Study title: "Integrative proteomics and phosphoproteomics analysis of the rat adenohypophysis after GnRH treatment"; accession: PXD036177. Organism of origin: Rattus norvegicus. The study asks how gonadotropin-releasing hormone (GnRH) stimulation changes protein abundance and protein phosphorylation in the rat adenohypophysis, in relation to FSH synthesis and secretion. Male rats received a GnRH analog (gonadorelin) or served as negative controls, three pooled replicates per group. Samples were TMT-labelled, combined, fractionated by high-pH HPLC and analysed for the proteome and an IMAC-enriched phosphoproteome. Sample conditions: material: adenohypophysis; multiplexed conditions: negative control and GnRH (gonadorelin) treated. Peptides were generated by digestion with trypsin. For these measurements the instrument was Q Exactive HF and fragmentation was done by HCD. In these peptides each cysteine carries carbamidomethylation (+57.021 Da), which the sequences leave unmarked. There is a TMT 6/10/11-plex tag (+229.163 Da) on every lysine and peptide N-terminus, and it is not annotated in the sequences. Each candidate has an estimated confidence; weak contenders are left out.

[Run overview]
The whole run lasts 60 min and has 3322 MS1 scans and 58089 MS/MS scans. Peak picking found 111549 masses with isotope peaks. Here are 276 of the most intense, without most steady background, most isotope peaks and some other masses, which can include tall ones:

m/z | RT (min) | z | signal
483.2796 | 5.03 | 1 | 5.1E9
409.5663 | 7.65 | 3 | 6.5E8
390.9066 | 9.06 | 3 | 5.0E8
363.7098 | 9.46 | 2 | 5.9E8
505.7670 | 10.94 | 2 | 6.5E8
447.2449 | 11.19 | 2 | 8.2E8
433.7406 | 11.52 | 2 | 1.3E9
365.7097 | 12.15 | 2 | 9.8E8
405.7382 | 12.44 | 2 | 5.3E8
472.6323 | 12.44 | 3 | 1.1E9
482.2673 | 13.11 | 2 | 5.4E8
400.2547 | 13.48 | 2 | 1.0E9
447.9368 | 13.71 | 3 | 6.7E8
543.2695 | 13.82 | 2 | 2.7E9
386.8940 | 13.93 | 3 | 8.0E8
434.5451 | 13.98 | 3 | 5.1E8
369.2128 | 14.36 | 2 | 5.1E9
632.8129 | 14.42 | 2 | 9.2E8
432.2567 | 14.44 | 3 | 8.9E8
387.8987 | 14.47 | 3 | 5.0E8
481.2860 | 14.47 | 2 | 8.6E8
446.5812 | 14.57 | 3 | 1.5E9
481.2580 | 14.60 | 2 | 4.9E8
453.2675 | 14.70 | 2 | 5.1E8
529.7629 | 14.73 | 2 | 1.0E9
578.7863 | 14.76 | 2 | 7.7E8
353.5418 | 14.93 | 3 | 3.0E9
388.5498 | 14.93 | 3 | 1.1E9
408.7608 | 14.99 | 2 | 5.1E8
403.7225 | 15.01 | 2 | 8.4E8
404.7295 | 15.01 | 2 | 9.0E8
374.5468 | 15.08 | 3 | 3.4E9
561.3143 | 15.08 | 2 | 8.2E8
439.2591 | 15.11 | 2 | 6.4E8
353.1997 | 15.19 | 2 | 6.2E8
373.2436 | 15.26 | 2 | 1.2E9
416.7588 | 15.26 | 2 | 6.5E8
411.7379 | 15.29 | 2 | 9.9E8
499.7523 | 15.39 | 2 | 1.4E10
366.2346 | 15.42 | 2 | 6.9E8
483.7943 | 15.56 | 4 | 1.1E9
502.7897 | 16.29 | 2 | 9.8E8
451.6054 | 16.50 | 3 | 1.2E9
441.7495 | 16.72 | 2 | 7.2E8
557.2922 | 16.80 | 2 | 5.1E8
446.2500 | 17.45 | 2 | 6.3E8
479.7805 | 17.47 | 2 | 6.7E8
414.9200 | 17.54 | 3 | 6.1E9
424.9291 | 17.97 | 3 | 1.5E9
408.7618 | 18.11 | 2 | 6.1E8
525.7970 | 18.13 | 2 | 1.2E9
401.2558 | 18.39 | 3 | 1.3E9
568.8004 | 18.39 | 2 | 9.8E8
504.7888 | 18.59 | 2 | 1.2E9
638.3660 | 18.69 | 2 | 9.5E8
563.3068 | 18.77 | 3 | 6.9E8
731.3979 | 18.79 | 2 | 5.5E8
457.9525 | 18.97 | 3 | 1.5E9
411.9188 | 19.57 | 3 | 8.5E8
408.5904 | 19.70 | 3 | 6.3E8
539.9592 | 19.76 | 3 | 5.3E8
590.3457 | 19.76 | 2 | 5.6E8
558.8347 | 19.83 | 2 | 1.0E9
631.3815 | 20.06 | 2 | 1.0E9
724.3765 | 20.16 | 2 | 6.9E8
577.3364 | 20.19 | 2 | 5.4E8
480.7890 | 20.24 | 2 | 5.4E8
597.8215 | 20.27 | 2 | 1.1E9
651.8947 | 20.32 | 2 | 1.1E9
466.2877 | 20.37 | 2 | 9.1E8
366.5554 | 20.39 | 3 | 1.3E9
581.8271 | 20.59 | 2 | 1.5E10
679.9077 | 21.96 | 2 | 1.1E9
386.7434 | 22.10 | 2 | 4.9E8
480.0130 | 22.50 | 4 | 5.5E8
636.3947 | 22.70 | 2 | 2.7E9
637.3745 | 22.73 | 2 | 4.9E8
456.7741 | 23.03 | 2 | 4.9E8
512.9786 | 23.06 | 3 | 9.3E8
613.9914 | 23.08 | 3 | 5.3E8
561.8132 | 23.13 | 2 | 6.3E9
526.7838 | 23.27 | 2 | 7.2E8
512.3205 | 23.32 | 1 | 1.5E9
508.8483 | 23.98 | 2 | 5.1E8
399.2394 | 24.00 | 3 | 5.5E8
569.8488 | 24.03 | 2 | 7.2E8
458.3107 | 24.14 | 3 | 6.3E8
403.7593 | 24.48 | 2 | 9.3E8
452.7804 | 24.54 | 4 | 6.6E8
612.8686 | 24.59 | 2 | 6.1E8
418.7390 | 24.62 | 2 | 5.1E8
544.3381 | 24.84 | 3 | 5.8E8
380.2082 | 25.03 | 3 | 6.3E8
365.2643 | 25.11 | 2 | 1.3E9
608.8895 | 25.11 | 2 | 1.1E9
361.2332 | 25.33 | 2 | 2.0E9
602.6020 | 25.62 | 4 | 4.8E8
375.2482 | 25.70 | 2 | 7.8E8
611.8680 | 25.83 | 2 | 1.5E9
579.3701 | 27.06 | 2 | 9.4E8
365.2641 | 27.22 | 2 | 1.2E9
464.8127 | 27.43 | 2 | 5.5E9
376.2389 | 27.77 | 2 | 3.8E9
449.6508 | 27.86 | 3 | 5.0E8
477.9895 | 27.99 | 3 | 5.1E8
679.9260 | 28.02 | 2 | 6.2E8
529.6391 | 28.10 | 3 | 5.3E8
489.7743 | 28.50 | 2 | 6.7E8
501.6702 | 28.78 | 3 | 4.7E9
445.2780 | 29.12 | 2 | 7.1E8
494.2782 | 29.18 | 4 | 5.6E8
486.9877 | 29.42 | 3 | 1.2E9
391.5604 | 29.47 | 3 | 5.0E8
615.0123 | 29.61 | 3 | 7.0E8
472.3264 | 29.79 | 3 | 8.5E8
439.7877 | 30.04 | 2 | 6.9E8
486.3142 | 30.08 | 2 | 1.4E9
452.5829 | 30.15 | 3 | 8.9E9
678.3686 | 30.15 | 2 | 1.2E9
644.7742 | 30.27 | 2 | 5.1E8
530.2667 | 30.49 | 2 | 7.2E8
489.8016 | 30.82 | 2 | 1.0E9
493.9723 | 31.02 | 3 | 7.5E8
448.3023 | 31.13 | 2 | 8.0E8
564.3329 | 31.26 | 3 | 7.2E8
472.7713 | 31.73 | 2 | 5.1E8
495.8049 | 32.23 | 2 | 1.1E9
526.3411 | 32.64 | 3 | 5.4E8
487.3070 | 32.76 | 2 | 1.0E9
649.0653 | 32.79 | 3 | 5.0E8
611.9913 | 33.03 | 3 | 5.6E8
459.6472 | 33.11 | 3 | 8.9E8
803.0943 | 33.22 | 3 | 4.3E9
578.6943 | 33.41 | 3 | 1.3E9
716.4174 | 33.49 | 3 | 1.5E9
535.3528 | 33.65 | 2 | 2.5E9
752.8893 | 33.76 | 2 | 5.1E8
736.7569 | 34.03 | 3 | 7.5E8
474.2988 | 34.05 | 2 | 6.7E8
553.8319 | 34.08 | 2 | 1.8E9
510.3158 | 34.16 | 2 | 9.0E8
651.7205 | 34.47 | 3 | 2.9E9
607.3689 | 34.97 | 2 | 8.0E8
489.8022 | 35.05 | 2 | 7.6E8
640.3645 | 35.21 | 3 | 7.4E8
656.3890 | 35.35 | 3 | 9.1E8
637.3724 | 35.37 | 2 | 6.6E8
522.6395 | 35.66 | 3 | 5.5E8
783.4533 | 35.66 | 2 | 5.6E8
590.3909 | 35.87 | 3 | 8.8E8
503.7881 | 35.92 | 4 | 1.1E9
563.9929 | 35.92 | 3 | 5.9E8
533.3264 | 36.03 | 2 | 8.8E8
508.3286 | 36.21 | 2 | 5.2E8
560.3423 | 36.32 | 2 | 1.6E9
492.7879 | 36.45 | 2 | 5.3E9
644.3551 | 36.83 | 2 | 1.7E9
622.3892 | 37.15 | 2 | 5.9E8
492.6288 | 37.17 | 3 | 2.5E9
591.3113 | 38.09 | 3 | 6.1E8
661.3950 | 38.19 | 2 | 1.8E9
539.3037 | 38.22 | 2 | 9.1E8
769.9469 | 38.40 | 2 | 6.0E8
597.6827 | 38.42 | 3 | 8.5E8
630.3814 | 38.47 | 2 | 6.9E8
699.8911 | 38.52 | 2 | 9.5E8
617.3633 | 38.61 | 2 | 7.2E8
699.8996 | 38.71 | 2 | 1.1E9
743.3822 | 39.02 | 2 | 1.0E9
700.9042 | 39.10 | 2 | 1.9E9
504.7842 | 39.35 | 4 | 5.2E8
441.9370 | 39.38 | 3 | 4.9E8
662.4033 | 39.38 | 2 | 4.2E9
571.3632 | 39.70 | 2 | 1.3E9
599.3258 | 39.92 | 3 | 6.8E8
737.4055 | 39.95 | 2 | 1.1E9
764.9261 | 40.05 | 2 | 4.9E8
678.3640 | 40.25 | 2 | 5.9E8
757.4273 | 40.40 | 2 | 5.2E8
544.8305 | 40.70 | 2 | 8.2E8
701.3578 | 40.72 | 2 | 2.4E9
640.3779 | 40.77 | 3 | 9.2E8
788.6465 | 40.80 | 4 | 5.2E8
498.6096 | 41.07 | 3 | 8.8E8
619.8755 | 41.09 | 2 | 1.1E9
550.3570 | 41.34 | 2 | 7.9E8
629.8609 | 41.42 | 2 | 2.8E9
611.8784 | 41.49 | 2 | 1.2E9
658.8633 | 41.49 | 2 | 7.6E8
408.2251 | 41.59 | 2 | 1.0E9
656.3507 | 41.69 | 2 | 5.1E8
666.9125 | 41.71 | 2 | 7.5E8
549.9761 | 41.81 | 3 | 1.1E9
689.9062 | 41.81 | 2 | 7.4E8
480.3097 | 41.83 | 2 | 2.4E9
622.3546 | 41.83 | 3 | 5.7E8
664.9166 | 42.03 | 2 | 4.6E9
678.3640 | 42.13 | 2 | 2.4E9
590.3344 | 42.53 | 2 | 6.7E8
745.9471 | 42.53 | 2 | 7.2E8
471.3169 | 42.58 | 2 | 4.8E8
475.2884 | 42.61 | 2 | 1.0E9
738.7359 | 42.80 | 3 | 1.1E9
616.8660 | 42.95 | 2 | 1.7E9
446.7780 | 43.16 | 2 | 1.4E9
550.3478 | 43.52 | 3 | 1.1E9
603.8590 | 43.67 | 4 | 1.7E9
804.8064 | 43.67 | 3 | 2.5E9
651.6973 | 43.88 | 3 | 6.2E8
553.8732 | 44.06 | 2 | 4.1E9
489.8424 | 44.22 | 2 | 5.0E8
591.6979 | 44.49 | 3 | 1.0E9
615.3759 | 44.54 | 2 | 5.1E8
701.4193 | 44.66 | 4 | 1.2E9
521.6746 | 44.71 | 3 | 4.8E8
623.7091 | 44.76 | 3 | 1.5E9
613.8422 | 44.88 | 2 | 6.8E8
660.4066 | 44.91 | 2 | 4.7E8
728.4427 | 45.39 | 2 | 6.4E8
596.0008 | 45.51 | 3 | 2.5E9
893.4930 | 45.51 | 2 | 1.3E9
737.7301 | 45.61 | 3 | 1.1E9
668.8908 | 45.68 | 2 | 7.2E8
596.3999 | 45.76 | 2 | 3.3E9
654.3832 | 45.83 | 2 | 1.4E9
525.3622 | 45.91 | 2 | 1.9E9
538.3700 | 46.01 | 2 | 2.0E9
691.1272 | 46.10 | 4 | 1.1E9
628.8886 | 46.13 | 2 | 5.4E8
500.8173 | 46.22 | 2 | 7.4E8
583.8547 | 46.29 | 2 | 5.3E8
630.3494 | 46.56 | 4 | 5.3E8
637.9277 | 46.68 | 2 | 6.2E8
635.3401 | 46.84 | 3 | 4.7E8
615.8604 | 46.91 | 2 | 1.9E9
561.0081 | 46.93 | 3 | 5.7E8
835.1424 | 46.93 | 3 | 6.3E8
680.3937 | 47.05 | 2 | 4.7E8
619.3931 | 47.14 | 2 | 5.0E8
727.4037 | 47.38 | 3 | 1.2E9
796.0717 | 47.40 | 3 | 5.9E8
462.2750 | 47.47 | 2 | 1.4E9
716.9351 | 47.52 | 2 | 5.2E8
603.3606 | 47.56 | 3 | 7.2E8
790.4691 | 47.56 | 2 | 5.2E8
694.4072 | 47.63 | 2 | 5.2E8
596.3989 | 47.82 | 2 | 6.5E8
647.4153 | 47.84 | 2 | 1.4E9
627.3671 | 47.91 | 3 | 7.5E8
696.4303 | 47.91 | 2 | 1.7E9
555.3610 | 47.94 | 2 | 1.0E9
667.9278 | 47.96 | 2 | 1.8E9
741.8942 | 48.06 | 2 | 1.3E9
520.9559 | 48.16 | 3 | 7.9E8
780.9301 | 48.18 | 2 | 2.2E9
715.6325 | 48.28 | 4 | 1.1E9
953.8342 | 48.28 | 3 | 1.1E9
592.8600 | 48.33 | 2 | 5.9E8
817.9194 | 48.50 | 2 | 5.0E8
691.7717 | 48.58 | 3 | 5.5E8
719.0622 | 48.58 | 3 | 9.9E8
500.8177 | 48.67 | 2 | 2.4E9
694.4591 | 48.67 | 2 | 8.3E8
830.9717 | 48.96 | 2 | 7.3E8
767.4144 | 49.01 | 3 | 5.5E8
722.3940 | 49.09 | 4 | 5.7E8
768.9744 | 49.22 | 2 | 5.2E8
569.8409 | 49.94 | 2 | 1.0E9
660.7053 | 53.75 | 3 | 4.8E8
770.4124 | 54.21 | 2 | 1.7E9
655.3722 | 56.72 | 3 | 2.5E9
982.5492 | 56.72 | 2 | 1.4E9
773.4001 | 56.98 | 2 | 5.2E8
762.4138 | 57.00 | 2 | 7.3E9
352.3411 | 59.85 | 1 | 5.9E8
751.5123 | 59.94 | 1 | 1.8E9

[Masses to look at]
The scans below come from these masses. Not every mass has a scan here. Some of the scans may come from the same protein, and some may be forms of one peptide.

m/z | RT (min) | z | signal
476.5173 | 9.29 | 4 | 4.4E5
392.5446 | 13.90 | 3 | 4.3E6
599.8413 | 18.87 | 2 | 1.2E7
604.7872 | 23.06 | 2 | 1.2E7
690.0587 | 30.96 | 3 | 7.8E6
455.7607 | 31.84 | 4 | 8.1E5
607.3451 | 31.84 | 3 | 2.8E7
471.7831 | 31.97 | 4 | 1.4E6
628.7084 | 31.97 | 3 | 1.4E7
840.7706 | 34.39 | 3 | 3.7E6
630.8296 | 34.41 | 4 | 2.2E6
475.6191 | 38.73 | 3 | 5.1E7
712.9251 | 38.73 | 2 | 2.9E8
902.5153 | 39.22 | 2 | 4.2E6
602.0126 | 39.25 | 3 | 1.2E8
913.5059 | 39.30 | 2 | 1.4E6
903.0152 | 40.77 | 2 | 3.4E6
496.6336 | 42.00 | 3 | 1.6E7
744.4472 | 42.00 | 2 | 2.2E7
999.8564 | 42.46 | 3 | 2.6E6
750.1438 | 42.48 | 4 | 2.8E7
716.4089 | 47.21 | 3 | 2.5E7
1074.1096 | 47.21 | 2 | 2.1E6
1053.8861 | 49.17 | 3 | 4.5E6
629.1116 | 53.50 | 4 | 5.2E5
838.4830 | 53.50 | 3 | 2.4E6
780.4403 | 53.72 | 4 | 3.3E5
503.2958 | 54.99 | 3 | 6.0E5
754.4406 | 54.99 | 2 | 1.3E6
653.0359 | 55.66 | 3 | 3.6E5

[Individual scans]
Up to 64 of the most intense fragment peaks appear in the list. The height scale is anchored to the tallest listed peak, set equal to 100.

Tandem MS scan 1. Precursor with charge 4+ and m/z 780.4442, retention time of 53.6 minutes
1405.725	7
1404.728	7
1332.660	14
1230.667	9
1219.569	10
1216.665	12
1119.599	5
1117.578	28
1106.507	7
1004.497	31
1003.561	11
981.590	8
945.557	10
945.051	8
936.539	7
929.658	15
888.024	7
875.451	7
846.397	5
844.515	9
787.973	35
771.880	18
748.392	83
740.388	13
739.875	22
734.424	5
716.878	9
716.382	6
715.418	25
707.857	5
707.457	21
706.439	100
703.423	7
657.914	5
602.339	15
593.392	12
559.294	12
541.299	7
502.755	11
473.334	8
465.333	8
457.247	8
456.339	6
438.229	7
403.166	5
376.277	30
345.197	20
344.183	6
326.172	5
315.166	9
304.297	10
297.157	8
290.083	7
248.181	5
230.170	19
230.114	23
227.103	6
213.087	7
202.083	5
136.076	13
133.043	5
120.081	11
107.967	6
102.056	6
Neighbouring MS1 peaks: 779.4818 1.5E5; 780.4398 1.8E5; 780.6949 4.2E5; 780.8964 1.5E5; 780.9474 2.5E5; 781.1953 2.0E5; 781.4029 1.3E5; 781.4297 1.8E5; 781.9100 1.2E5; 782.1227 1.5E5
Best match: DGTVLCELINSLYPEGQAPVKK [99%]
Source protein: Transgelin-2 (Tagln2, Q5XFX0)
Ion assignments: 102.056: imm. E | 133.043: imm. C(cam) | 136.076: imm. Y | 202.083: NS internal | 227.103: PE internal | 230.170: tag ion | 290.083: CE internal | 297.157: QAP internal | 315.166: INS internal | 345.197: b1 | 376.277: y1 | 403.166: LCE internal | 465.333: y4(2+) | 593.392: y7(2+) | 602.339: b4 | 657.914: y8(2+) | 706.439: y9(2+) | 715.418: b5 | 787.973: y10(2+) | 844.515: y11(2+) | 875.451: b6 | 888.024: y12(2+) | 929.658: y4 | 936.539: y13-NH3(2+) | 945.051: y13(2+) | 945.557: y13(2+)+i | 1004.497: b7 | 1117.578: b8 | 1230.667: b9

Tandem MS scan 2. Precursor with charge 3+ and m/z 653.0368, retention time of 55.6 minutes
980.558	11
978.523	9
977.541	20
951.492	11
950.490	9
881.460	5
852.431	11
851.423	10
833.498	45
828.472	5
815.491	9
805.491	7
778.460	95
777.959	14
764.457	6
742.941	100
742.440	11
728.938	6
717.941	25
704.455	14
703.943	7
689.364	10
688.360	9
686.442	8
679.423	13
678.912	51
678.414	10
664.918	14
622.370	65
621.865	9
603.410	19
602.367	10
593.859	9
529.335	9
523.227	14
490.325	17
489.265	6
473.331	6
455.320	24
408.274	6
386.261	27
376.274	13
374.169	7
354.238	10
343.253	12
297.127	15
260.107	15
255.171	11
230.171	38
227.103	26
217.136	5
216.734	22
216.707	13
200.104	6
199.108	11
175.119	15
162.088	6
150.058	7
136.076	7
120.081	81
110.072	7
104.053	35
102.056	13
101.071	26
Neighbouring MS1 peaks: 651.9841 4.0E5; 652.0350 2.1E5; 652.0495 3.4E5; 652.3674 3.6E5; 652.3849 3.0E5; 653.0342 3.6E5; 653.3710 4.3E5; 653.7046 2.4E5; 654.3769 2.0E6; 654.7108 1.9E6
Best match: LFITEFPKPEFM [99%]
Source protein: 5'-AMP-activated protein kinase subunit gamma-1 (Prkag1, P80385)
Ion assignments: 102.056: imm. E | 104.053: imm. M | 120.081: imm. F | 150.058: y1 | 230.171: tag ion | 297.127: y2 | 343.253: b1 | 374.169: EFP internal | 489.265: y6(2+) | 490.325: b2 | 523.227: y4 | 603.410: b3 | 686.442: b4-H2O | 704.455: b4 | 717.941: b8(2+) | 815.491: b5-H2O | 833.498: b5 | 977.541: y6 | 980.558: b6

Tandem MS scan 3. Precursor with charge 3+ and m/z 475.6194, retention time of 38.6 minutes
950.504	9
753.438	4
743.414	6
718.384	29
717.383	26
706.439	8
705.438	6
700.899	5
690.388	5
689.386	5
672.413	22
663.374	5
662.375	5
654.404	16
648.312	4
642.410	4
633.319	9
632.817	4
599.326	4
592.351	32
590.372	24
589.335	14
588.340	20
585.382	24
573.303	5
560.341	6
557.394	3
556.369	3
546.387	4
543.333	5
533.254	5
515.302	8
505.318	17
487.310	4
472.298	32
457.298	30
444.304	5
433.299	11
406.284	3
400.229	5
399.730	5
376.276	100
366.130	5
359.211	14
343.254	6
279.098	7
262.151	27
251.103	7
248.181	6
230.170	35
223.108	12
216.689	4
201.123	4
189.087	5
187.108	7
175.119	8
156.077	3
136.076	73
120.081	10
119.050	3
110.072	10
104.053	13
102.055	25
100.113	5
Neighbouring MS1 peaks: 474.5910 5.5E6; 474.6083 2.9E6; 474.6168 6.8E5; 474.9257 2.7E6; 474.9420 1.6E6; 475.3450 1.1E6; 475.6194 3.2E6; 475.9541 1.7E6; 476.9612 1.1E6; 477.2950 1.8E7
Best match: EIISYDVK [99%]
Source protein: N-acylneuraminate cytidylyltransferase (Cmas, P69060)
Ion assignments: 102.055: imm. E | 136.076: imm. Y | 230.170: tag ion | 359.211: b1 | 366.130: SYD internal | 376.276: y1 | 444.304: a2 | 472.298: b2 | 585.382: b3 | 590.372: y3 | 654.404: b4-H2O | 672.413: b4 | 753.438: y4 | 950.504: b6

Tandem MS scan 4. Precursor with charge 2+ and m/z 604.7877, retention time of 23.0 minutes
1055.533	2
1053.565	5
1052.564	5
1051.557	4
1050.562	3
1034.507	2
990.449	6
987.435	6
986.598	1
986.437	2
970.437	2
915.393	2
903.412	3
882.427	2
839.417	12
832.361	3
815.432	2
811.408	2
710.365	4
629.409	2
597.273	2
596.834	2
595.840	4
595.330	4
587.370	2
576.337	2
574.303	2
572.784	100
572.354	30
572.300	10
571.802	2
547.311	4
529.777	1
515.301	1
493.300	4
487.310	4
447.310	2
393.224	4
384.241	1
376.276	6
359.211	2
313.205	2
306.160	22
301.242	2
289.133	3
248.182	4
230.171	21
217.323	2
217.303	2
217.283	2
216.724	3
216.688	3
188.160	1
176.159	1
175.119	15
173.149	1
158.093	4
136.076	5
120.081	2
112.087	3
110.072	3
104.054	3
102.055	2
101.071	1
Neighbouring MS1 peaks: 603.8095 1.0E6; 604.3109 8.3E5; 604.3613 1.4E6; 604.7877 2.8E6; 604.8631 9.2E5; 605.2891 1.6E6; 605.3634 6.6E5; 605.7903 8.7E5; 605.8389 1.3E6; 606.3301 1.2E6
Best match: M[+15.9949]AYYEMR [95%]
Source protein: N-acylneuraminate cytidylyltransferase (Cmas, P69060)
Ion assignments: 102.055: imm. E | 104.054: imm. M | 112.087: imm. R-NH3 | 136.076: imm. Y | 158.093: y1-NH3 | 175.119: y1 | 230.171: tag ion | 289.133: y2-NH3 | 306.160: y2 | 384.241: b2-CH4SO | 547.311: b3-CH4SO | 572.784: prec-CH4SO(2+) | 832.361: y6 | 839.417: b5-CH4SO | 903.412: b5

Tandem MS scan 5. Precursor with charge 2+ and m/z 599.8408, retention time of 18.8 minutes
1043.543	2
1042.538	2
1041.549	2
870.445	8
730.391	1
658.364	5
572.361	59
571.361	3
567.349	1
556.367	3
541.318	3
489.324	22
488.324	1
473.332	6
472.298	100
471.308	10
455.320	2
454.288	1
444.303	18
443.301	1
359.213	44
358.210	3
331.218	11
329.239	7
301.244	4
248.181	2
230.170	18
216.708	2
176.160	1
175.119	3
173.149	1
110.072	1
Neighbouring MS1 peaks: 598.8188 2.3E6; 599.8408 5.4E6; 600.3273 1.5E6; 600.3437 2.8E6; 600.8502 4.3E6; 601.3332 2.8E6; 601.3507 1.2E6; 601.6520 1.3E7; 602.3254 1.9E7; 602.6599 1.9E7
Best match: VPDQGAAGVR [90%]
Source protein: Unconventional myosin-Ie (Myo1e, Q63356)
Ion assignments: 175.119: y1 | 230.170: tag ion | 301.244: a1 | 329.239: b1 | 541.318: b3 | 658.364: y7 | 870.445: y9

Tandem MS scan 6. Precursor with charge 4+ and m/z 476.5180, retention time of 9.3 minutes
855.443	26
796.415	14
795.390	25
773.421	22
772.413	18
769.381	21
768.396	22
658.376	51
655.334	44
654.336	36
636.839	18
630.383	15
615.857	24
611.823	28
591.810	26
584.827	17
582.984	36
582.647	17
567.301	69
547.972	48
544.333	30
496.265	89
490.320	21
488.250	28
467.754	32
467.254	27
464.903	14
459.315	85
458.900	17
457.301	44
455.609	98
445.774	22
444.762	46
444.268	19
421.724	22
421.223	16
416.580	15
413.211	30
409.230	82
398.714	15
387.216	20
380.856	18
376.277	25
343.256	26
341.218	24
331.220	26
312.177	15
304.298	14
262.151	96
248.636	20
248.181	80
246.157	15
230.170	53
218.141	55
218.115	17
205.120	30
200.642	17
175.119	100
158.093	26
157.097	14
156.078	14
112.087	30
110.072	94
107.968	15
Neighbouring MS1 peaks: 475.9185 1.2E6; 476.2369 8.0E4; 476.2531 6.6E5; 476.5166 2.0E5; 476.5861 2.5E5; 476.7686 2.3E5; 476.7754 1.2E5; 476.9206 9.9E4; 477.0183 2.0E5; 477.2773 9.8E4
Best match: TPPRPQGQRPAPESR [60%]
Source protein: E3 ubiquitin-protein ligase RNF5 (Rnf5, Q5M807), if the peptide is right
Ion assignments: 112.087: imm. R-NH3 | 158.093: y1-NH3 | 175.119: y1 | 230.170: tag ion | 262.151: y2 | 331.220: b1 | 341.218: b4(2+) | 416.580: b9(3+) | 488.250: y4 | 547.972: b13(3+) | 611.823: y11(2+) | 615.857: b9-NH3(2+)
Looks chimeric with: LNSNNSASPHR/3 at m/z 475.92, with 312.177: y2 | 409.230: y3 | 457.301: b2 | 496.265: y4 | 544.333: b3 | 567.301: y5 | 654.336: y6 | 658.376: b4

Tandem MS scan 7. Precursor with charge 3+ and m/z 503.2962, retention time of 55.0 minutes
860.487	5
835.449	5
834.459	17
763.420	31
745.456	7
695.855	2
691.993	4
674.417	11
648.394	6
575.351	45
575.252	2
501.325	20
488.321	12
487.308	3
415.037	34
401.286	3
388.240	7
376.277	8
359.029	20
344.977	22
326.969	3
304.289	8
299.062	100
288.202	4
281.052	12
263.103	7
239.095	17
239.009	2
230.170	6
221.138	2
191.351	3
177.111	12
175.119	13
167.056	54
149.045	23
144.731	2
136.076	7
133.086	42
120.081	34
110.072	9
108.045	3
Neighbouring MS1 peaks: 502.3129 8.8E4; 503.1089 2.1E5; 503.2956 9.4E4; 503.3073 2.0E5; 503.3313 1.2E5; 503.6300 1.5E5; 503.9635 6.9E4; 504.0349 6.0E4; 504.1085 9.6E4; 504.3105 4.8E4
Best match: ASLFDAVSSLIR [99%]
Source protein: 5'-AMP-activated protein kinase subunit gamma-1 (Prkag1, P80385)
Ion assignments: 120.081: imm. F | 175.119: y1 | 230.170: tag ion | 288.202: y2 | 388.240: b2 | 401.286: y3 | 488.321: y4 | 501.325: b3 | 575.351: y5 | 648.394: b4 | 674.417: y6 | 745.456: y7 | 763.420: b5 | 834.459: b6 | 860.487: y8

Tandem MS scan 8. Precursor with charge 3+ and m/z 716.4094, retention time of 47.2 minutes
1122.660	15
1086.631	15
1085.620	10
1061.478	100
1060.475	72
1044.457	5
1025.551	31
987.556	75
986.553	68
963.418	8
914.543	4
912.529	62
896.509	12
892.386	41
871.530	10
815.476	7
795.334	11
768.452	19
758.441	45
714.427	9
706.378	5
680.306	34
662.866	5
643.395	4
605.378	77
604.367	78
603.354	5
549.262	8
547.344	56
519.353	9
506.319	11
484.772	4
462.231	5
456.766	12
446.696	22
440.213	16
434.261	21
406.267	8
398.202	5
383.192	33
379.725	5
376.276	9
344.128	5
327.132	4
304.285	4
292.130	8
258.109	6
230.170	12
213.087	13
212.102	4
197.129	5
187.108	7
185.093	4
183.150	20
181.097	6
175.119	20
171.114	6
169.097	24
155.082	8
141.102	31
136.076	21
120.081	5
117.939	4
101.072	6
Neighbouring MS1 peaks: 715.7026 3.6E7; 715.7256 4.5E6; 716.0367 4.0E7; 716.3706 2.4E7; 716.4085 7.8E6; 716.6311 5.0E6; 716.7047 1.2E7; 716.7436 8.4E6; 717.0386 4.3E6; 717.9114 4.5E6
Best match: YLVYQEPIPTAQLVQR [99%]
Source protein: Proteasome subunit alpha type-2 (Psma2, P17220)
Ion assignments: 101.072: imm. Q | 136.076: imm. Y | 175.119: y1 | 230.170: tag ion | 398.202: PTAQ internal | 456.766: y8(2+) | 506.319: b2 | 643.395: y5 | 714.427: y6 | 768.452: b4 | 815.476: y7 | 896.509: b5 | 912.529: y8 | 1025.551: b6 | 1122.660: y10

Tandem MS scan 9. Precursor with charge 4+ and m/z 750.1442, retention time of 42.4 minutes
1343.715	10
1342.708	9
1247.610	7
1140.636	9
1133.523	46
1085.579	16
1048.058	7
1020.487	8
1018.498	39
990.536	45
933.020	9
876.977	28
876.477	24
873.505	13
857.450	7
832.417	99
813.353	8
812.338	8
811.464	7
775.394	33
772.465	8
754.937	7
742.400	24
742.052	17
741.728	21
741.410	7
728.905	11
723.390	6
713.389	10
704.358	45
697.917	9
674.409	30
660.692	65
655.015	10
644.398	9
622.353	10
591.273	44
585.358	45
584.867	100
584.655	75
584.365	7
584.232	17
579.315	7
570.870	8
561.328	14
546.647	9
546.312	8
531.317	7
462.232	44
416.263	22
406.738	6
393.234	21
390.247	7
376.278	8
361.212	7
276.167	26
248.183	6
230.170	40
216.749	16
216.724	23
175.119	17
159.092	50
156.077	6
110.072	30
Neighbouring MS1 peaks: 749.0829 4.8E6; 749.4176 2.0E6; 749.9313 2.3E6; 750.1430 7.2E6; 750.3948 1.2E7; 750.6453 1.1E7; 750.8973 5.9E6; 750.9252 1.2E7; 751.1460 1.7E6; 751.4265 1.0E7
Best match: YPALHKPENQDIDWGALEGETR [99%]
Source protein: Lymphocyte cytosolic protein 1 (Lcp1, A0A8I6G984)
Ion assignments: 110.072: imm. H | 159.092: imm. W | 175.119: y1 | 230.170: tag ion | 276.167: y2 | 390.247: b6(3+) | 393.234: b1 | 462.232: y4 | 546.312: b10(3+) | 546.647: b10(3+)+i | 561.328: b3 | 584.232: PENQD internal | 584.365: KPE internal | 584.655: b11(3+) | 584.867: b6(2+) | 591.273: y5 | 622.353: b12(3+) | 660.692: b13(3+) | 674.409: b4 | 697.917: b8(2+) | 704.358: y6 | 741.728: b15(3+) | 754.937: b9(2+) | 775.394: y7 | 811.464: b5 | 832.417: y8 | 876.477: b11(2+) | 876.977: b11(2+)+i | 933.020: b12(2+) | 990.536: b13(2+) | 1018.498: y9 | 1133.523: y10
Looks chimeric with: MGLIQTPDQLR/2 at m/z 750.93, with 416.263: y3 | 531.317: b3 | 644.398: b4 | 772.465: b5 | 857.450: y7 | 873.505: b6 | 1140.636: y10

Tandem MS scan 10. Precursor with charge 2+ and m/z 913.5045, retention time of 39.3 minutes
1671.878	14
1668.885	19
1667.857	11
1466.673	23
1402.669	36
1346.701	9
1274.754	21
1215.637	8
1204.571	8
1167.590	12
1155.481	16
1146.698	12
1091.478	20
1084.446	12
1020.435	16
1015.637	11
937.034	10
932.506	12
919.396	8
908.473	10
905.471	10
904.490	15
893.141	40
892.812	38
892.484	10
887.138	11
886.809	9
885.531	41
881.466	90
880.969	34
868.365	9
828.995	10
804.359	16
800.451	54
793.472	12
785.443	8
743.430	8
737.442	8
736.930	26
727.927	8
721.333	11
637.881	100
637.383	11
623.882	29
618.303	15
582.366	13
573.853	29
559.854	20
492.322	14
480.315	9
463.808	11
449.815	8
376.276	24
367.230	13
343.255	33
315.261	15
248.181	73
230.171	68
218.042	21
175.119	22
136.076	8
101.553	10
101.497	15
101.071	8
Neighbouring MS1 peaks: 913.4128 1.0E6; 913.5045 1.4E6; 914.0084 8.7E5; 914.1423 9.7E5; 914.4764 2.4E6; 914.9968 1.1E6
Best match: no peptide assigned

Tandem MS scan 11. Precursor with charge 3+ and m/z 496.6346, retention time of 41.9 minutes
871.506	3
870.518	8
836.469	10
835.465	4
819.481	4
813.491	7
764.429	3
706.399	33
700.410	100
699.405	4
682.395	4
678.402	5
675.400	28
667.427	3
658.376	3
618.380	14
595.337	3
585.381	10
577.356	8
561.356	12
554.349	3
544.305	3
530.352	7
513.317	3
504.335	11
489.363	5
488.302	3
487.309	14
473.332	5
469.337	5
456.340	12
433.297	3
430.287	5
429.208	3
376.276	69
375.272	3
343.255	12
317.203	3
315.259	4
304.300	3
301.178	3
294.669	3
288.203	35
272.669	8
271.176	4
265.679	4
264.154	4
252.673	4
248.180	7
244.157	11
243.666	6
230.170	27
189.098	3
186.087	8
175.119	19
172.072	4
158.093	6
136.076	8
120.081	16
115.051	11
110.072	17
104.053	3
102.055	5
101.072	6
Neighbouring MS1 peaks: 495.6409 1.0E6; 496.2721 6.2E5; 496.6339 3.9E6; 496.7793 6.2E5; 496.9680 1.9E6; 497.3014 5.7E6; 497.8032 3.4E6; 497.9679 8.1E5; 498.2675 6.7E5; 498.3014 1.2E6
Best match: ILEDIGGGQK [99%]
Source protein: Lymphocyte cytosolic protein 1 (Lcp1, A0A8I6G984)
Ion assignments: 101.072: imm. Q | 102.055: imm. E | 115.051: GG internal | 158.093: GQ-CO internal | 172.072: GGG internal | 186.087: GQ internal | 230.170: tag ion | 244.157: y2-NH3(2+) | 252.673: y2(2+) | 272.669: y3-NH3(2+) | 301.178: y4-NH3(2+) | 315.259: a1 | 343.255: b1 | 376.276: y1 | 456.340: b2 | 487.309: y2-NH3 | 504.335: y2 | 561.356: y3 | 585.381: b3 | 618.380: y4 | 658.376: y5-NH3 | 675.400: y5 | 682.395: b4-H2O | 700.410: b4 | 813.491: b5 | 870.518: b6

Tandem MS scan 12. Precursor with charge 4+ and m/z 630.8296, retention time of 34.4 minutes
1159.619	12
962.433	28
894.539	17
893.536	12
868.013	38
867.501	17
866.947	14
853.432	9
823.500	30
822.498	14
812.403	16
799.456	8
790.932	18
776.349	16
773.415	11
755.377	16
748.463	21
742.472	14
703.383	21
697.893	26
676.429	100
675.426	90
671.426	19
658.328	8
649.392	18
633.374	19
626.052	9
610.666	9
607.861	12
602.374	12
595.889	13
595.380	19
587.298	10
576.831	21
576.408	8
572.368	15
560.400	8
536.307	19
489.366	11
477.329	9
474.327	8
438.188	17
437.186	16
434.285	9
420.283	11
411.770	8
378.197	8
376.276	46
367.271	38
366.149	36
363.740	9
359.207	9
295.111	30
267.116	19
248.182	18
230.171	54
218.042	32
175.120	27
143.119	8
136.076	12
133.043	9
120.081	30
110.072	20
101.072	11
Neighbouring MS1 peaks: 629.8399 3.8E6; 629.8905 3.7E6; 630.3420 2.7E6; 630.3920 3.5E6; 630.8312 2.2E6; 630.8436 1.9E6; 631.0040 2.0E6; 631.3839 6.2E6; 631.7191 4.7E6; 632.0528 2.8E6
Best match: KIECYLEADQGPANNPSR [90%]
Source protein: Centrosomal protein of 41 kDa (Cep41, Q4KM37)
Ion assignments: 101.072: imm. Q | 133.043: imm. C(cam) | 136.076: imm. Y | 175.120: y1 | 230.171: tag ion | 359.207: y3 | 378.197: y7(2+) | 576.831: b5(2+) | 587.298: y5 | 633.374: b6(2+) | 658.328: y6 | 697.893: b7(2+) | 755.377: y7 | 790.932: b9(2+) | 812.403: y8

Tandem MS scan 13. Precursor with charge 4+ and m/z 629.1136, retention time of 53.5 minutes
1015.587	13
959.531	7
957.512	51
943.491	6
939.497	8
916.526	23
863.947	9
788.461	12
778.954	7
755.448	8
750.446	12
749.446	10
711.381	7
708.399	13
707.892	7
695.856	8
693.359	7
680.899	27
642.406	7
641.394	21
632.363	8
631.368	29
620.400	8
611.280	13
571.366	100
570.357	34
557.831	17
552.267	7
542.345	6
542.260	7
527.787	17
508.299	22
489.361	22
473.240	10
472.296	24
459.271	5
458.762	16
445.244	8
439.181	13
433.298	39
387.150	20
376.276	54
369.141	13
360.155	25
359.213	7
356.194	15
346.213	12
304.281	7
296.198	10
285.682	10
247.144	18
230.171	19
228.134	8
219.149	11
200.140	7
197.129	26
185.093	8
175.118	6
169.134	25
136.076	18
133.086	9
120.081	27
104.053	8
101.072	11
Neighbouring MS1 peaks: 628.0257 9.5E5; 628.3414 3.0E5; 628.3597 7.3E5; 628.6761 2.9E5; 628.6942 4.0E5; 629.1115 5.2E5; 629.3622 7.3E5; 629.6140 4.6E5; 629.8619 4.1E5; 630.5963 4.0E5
Best match: ELVPSSDPVVFVVGAFAHGK [99%]
Source protein: 18S rRNA (pseudouridine(1248)-N1)-methyltransferase (Emg1, A6ILJ1)
Ion assignments: 120.081: imm. F | 169.134: VP-CO internal | 185.093: PS internal | 197.129: VP internal | 219.149: VF-CO internal | 228.134: VGA internal | 230.171: tag ion | 247.144: VF internal | 285.682: y3(2+) | 296.198: PVV internal | 346.213: VVF internal | 359.213: b1 | 376.276: y1 | 387.150: PSSD internal | 433.298: y2 | 458.762: y7(2+) | 472.296: b2 | 508.299: y8(2+) | 557.831: y9(2+) | 570.357: y3 | 571.366: b3 | 631.368: y10(2+) | 641.394: y4 | 680.899: y11(2+) | 755.448: b5 | 778.954: y13(2+) | 788.461: y5 | 916.526: y7 | 939.497: b7-H2O | 957.512: b7 | 1015.587: y8

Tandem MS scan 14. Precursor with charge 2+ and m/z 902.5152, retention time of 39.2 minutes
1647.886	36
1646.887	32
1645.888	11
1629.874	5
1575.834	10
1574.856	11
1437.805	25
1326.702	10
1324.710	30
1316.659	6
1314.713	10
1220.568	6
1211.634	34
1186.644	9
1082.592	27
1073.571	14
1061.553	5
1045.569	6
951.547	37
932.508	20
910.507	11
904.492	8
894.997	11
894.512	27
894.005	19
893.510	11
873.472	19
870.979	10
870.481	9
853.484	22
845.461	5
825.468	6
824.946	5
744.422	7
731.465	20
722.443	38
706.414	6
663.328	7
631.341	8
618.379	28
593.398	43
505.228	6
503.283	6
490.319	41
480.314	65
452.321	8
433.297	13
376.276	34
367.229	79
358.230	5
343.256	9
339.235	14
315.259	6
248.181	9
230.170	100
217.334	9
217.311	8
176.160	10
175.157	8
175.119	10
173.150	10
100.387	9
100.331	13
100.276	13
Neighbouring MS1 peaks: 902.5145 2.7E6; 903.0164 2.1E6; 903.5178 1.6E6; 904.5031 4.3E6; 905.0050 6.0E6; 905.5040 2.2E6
Best match: HLIEMGYLQGGK [99%]
Source protein: N-acylneuraminate cytidylyltransferase (Cmas, P69060)
Ion assignments: 230.170: tag ion | 339.235: a1 | 367.229: b1 | 376.276: y1 | 433.297: y2 | 452.321: a2 | 480.314: b2 | 490.319: y3 | 593.398: b3 | 618.379: y4 | 722.443: b4 | 731.465: y5 | 853.484: b5 | 893.510: prec-H2O(2+) | 894.005: prec-NH3(2+) | 894.512: prec-NH3(2+)+i | 910.507: b6 | 951.547: y7 | 1045.569: a7 | 1073.571: b7 | 1082.592: y8 | 1186.644: b8 | 1211.634: y9 | 1314.713: b9 | 1324.710: y10 | 1437.805: y11

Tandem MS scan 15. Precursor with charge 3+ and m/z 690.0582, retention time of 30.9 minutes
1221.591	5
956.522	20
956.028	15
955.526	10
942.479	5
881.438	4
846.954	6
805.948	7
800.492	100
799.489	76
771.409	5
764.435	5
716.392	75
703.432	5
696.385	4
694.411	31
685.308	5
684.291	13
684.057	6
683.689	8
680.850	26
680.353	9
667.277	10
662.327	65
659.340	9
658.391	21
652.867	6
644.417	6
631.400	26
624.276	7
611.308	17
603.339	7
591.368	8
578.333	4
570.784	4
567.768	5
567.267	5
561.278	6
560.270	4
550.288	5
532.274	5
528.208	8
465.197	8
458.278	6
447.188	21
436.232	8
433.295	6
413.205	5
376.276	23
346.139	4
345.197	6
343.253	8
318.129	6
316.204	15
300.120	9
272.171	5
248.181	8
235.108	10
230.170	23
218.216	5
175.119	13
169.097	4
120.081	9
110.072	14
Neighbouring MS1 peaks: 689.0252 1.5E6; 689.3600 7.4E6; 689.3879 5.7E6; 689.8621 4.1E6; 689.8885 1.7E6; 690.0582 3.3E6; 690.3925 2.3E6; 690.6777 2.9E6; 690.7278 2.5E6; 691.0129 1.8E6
Best match: LDCKTEVSVSDK [90%]
Source protein: N-acylneuraminate cytidylyltransferase (Cmas, P69060)
Ion assignments: 230.170: tag ion | 343.253: b1 | 376.276: y1 | 458.278: b2 | 578.333: y3 | 603.339: b6(2+) | 652.867: b7(2+) | 684.057: prec-H2O(3+) | 696.385: b8(2+) | 764.435: y5 | 805.948: y10(2+) | 846.954: b11(2+)

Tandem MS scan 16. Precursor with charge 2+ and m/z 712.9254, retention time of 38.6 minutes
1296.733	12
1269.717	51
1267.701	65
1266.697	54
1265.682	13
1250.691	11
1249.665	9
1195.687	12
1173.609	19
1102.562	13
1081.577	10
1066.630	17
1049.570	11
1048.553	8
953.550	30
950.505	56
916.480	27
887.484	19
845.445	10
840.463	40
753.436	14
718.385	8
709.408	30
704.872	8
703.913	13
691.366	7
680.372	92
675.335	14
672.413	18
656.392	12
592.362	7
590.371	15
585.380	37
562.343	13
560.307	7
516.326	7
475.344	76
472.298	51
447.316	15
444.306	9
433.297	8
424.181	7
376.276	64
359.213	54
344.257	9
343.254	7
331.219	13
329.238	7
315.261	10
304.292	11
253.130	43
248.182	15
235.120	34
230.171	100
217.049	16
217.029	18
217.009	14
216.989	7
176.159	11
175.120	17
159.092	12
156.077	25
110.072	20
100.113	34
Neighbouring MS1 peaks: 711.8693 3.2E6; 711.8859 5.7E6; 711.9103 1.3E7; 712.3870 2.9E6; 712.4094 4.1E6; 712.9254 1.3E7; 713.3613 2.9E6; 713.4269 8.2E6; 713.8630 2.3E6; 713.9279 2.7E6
Same neutral mass as scan 3, at another charge and at about the same time. Recurring here: that scan's b1, b2, b3, b4, b6, y1, y3 and y4.
Best match: EIISYDVK [99%]
Source protein: N-acylneuraminate cytidylyltransferase (Cmas, P69060)
Ion assignments: 230.171: tag ion | 331.219: a1 | 359.213: b1 | 376.276: y1 | 444.306: a2 | 472.298: b2 | 475.344: y2 | 585.380: b3 | 590.371: y3 | 672.413: b4 | 703.913: prec-H2O(2+) | 753.436: y4 | 840.463: y5 | 950.505: b6 | 953.550: y6 | 1049.570: b7 | 1066.630: y7

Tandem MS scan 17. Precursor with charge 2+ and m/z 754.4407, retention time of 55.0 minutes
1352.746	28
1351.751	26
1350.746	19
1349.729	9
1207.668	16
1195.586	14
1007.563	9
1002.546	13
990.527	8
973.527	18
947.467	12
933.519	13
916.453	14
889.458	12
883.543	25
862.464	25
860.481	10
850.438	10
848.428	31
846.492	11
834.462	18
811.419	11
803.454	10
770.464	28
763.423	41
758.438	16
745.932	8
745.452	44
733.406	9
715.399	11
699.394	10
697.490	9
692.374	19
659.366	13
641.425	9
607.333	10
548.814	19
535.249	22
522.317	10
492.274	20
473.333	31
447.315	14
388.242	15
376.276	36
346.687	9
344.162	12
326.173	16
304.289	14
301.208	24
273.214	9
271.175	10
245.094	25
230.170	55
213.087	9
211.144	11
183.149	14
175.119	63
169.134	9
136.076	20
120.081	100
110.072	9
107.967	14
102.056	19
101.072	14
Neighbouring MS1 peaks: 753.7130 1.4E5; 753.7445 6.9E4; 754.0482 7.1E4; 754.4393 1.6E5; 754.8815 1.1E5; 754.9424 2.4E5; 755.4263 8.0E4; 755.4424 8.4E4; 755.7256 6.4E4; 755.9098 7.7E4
Same neutral mass as scan 7, at another charge and at about the same time. Shared peaks include scan 7's b2, b5, b6, y1, y7 and y8.
Best match: ASLFDAVSSLIR [99%]
Source protein: 5'-AMP-activated protein kinase subunit gamma-1 (Prkag1, P80385)
Ion assignments: 120.081: imm. F | 175.119: y1 | 230.170: tag ion | 271.175: y2-NH3 | 273.214: a1 | 301.208: b1 | 388.242: b2 | 473.333: a3 | 745.452: y7 | 745.932: prec-NH3(2+) | 763.423: b5 | 834.462: b6 | 860.481: y8 | 933.519: b7 | 990.527: y9-NH3 | 1002.546: b8-H2O | 1007.563: y9 | 1207.668: y11

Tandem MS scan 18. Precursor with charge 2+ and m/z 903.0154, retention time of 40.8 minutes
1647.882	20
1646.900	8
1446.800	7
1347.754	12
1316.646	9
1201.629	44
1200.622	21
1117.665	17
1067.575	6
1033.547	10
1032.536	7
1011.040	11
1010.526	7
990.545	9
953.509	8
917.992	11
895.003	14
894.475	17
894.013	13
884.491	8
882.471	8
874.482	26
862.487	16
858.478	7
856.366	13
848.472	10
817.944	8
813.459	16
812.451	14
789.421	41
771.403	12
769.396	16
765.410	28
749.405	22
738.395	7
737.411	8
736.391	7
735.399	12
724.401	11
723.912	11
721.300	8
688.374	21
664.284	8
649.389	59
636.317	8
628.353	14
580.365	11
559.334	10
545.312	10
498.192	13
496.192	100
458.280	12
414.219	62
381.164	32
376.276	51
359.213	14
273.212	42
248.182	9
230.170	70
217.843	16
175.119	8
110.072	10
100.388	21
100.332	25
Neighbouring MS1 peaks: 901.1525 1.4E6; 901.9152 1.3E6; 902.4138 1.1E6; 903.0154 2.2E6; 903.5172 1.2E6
Best match: no confident match

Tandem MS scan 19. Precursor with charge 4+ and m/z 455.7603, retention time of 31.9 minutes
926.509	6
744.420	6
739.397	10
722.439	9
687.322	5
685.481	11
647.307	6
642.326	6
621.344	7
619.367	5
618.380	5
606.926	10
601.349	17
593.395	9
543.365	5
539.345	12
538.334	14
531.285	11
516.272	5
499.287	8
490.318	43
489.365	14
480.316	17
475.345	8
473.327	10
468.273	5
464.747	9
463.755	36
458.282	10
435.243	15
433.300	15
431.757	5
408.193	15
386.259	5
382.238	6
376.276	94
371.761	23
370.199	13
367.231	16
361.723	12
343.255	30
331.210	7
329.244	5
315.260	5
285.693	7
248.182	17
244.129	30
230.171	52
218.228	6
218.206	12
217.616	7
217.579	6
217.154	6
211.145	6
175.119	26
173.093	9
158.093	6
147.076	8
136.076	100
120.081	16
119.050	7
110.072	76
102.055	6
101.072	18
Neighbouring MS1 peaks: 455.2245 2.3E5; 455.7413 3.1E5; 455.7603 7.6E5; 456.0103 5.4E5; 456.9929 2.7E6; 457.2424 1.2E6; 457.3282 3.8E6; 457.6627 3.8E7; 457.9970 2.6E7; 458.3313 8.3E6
Compared with scan 14, the neutral mass is about 16.00 Da heavier. Shared peaks include scan 14's b1, b2, b3, b4, y1, y2, y3 and y4. Shifted by that mass: scan 14's b6 to 926.509.
Best match: HLIEM[+15.9949]GYLQGGK [99%]
Source protein: N-acylneuraminate cytidylyltransferase (Cmas, P69060)
Ion assignments: 101.072: imm. Q | 102.055: imm. E | 110.072: imm. H | 136.076: imm. Y | 217.154: y2(2+) | 230.171: tag ion | 361.723: b4(2+) | 367.231: b1 | 376.276: y1 | 433.300: y2 | 435.243: b5(2+) | 463.755: b6(2+) | 480.316: b2 | 490.318: y3 | 593.395: b3 | 601.349: y4-NH3 | 618.380: y4 | 722.439: b4 | 926.509: b6

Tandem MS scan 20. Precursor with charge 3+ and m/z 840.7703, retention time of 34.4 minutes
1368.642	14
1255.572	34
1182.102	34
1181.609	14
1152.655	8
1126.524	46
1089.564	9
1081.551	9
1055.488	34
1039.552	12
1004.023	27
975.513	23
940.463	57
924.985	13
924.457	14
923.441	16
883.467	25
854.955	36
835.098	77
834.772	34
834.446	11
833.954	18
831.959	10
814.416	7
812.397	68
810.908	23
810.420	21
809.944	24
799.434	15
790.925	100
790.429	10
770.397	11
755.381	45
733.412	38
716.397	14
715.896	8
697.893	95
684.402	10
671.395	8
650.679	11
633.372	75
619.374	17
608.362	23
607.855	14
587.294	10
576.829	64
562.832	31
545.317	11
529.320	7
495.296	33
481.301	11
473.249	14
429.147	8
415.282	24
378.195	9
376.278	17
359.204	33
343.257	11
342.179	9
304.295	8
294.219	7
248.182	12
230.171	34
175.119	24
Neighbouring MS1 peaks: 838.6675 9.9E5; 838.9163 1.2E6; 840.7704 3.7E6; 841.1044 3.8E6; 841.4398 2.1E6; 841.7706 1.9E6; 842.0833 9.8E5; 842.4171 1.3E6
The same neutral mass as scan 12, in a different charge state and at about the same time. Recurring here: that scan's b7(2+), b9(2+), y1, y3, y5, y7, y7(2+) and y8.
Best match: KIECYLEADQGPANNPSR [99%]
Source protein: Centrosomal protein of 41 kDa (Cep41, Q4KM37)
Ion assignments: 175.119: y1 | 230.171: tag ion | 294.219: b1(2+) | 342.179: y3-NH3 | 359.204: y3 | 378.195: y7(2+) | 415.282: b3(2+) | 473.249: y4 | 495.296: b4(2+) | 576.829: b5(2+) | 587.294: y5 | 633.372: b6(2+) | 697.893: b7(2+) | 733.412: b8(2+) | 755.381: y7 | 790.925: b9(2+) | 812.397: y8 | 834.772: prec-H2O(3+) | 835.098: prec-NH3(3+) | 854.955: b10(2+) | 883.467: b11(2+) | 923.441: y9-NH3 | 940.463: y9 | 1055.488: y10 | 1081.551: b15(2+) | 1126.524: y11 | 1152.655: b5 | 1255.572: y12 | 1368.642: y13

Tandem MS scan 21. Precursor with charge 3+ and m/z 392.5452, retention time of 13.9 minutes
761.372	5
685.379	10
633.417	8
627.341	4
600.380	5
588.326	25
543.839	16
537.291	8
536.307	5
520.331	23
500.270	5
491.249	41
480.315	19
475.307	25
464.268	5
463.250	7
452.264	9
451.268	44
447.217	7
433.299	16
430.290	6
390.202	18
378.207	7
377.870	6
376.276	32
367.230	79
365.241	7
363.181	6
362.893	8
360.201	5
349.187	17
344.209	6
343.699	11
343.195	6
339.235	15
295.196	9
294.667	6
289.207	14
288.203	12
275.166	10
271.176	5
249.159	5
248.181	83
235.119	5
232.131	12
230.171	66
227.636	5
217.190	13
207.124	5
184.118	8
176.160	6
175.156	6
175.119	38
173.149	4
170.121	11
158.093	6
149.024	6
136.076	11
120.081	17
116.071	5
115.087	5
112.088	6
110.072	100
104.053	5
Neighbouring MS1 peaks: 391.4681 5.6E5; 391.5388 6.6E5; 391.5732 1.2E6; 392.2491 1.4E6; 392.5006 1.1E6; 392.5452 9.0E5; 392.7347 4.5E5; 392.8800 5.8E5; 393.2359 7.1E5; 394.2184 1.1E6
Best match: CTPHYIR [99%]
Source protein: Unconventional myosin-Ie (Myo1e, Q63356)
Ion assignments: 110.072: imm. H | 112.088: imm. R-NH3 | 136.076: imm. Y | 158.093: y1-NH3 | 175.119: y1 | 230.171: tag ion | 271.176: y2-NH3 | 288.203: y2 | 294.667: y4(2+) | 343.195: y5(2+) | 363.181: b4(2+) | 390.202: b1 | 451.268: y3 | 463.250: a2 | 491.249: b2 | 588.326: y4 | 685.379: y5

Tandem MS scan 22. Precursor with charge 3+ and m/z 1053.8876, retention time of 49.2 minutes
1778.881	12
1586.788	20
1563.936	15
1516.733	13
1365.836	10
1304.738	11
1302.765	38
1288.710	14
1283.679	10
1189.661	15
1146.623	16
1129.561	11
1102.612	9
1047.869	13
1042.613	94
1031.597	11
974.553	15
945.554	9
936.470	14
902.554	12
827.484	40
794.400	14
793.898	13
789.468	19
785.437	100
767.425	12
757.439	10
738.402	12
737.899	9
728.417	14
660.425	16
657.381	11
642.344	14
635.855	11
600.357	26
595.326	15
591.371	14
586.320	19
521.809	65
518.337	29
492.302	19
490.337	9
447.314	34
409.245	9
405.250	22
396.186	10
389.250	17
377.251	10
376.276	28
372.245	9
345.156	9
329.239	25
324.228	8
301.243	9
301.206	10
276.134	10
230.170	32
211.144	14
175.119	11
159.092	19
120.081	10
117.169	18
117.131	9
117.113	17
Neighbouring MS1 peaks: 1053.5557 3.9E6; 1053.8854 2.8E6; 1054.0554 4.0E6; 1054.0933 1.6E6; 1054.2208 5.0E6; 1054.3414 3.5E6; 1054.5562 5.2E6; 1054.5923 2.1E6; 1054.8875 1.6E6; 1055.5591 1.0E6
Best match: AALDAGVFQSVWVSTDHDEIENVAK [98%]
Source protein: N-acylneuraminate cytidylyltransferase (Cmas, P69060)
Ion assignments: 120.081: imm. F | 159.092: imm. W | 230.170: tag ion | 301.206: b1 | 372.245: b2 | 376.276: y1 | 447.314: y2 | 600.357: b4 | 642.344: y9(2+) | 660.425: y4 | 728.417: b6 | 789.468: y5 | 793.898: y12(2+) | 794.400: y12(2+)+i | 827.484: b7 | 902.554: y6 | 936.470: y14(2+) | 974.553: b8 | 1031.597: y7 | 1102.612: b9 | 1129.561: b19(2+) | 1146.623: y8 | 1283.679: y9 | 1288.710: b11 | 1586.788: y12

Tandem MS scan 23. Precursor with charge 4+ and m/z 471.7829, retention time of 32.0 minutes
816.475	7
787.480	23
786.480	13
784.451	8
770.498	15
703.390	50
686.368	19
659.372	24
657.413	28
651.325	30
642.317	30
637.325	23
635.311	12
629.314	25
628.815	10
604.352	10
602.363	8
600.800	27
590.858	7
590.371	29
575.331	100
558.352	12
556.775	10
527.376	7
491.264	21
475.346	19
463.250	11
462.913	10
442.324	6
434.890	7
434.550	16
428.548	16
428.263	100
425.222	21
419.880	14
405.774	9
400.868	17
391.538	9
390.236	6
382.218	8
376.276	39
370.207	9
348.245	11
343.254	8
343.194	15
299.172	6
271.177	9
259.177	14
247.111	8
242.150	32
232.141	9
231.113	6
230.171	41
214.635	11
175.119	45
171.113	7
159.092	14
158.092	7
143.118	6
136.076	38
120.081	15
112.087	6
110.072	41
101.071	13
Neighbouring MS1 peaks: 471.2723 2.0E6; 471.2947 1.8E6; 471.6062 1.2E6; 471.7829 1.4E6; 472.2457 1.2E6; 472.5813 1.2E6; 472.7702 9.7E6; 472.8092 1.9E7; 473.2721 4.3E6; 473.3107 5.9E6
Best match: SSSITSFKDPK [90%]
Source protein: Lymphocyte cytosolic protein 1 (Lcp1, A0A8I6G984)
Ion assignments: 120.081: imm. F | 230.171: tag ion | 376.276: y1 | 491.264: b3 | 590.371: y6(2+) | 604.352: b4 | 784.451: y10(2+)

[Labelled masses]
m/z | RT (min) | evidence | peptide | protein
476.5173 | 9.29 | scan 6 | TPPRPQGQRPAPESR (uncertain) | Rnf5, if the peptide is right
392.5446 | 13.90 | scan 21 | CTPHYIR | Myo1e
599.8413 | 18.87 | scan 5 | VPDQGAAGVR | Myo1e
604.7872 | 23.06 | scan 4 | M[+15.9949]AYYEMR | Cmas
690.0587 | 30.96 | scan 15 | LDCKTEVSVSDK | Cmas
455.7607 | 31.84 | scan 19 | HLIEM[+15.9949]GYLQGGK | Cmas
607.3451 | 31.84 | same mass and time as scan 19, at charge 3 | HLIEM[+15.9949]GYLQGGK | Cmas
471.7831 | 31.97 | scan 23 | SSSITSFKDPK | Lcp1
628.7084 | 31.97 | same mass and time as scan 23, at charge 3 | SSSITSFKDPK | Lcp1
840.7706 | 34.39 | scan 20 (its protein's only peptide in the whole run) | KIECYLEADQGPANNPSR | Cep41 (rests on one peptide)
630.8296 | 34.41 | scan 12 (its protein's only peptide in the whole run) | KIECYLEADQGPANNPSR | Cep41 (rests on one peptide)
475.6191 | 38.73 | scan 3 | EIISYDVK | Cmas
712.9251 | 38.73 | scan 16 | EIISYDVK | Cmas
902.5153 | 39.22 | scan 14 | HLIEMGYLQGGK | Cmas
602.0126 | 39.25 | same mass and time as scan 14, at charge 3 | HLIEMGYLQGGK | Cmas
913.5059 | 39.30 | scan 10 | unknown | -
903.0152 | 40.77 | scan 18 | unknown | -
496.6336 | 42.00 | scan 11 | ILEDIGGGQK | Lcp1
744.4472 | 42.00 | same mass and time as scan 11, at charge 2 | ILEDIGGGQK | Lcp1
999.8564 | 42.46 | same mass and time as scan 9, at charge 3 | YPALHKPENQDIDWGALEGETR | Lcp1
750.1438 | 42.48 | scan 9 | YPALHKPENQDIDWGALEGETR | Lcp1
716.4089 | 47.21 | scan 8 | YLVYQEPIPTAQLVQR | Psma2
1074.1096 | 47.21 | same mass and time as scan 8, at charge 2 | YLVYQEPIPTAQLVQR | Psma2
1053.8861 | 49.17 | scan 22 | AALDAGVFQSVWVSTDHDEIENVAK | Cmas
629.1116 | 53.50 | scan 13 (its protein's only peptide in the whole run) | ELVPSSDPVVFVVGAFAHGK | Emg1 (rests on one peptide)
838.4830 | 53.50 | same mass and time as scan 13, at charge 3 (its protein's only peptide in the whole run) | ELVPSSDPVVFVVGAFAHGK | Emg1 (rests on one peptide)
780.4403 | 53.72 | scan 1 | DGTVLCELINSLYPEGQAPVKK | Tagln2
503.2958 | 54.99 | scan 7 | ASLFDAVSSLIR | Prkag1
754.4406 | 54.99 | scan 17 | ASLFDAVSSLIR | Prkag1
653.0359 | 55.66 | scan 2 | LFITEFPKPEFM | Prkag1

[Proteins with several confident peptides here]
- Scans 2, 7 and 17: 2 peptides of 5'-AMP-activated protein kinase subunit gamma-1 (Prkag1, P80385). These scans cover residues 135-146 and 177-188 of its 330 residues.
- Scans 3, 4, 14, 15, 16, 19 and 22: 5 peptides of N-acylneuraminate cytidylyltransferase (Cmas, P69060). These scans cover residues 76-100, 221-239, 297-304 and 337-348 of its 432 residues.
- Scans 5 and 21: 2 peptides of Unconventional myosin-Ie (Myo1e, Q63356). These scans cover residues 579-585 and 1019-1028 of its 1107 residues.
- Scans 9, 11 and 23: 3 peptides of Lymphocyte cytosolic protein 1 (Lcp1, A0A8I6G984). These scans cover residues 466-487, 598-607 and 627-637 of its 719 residues.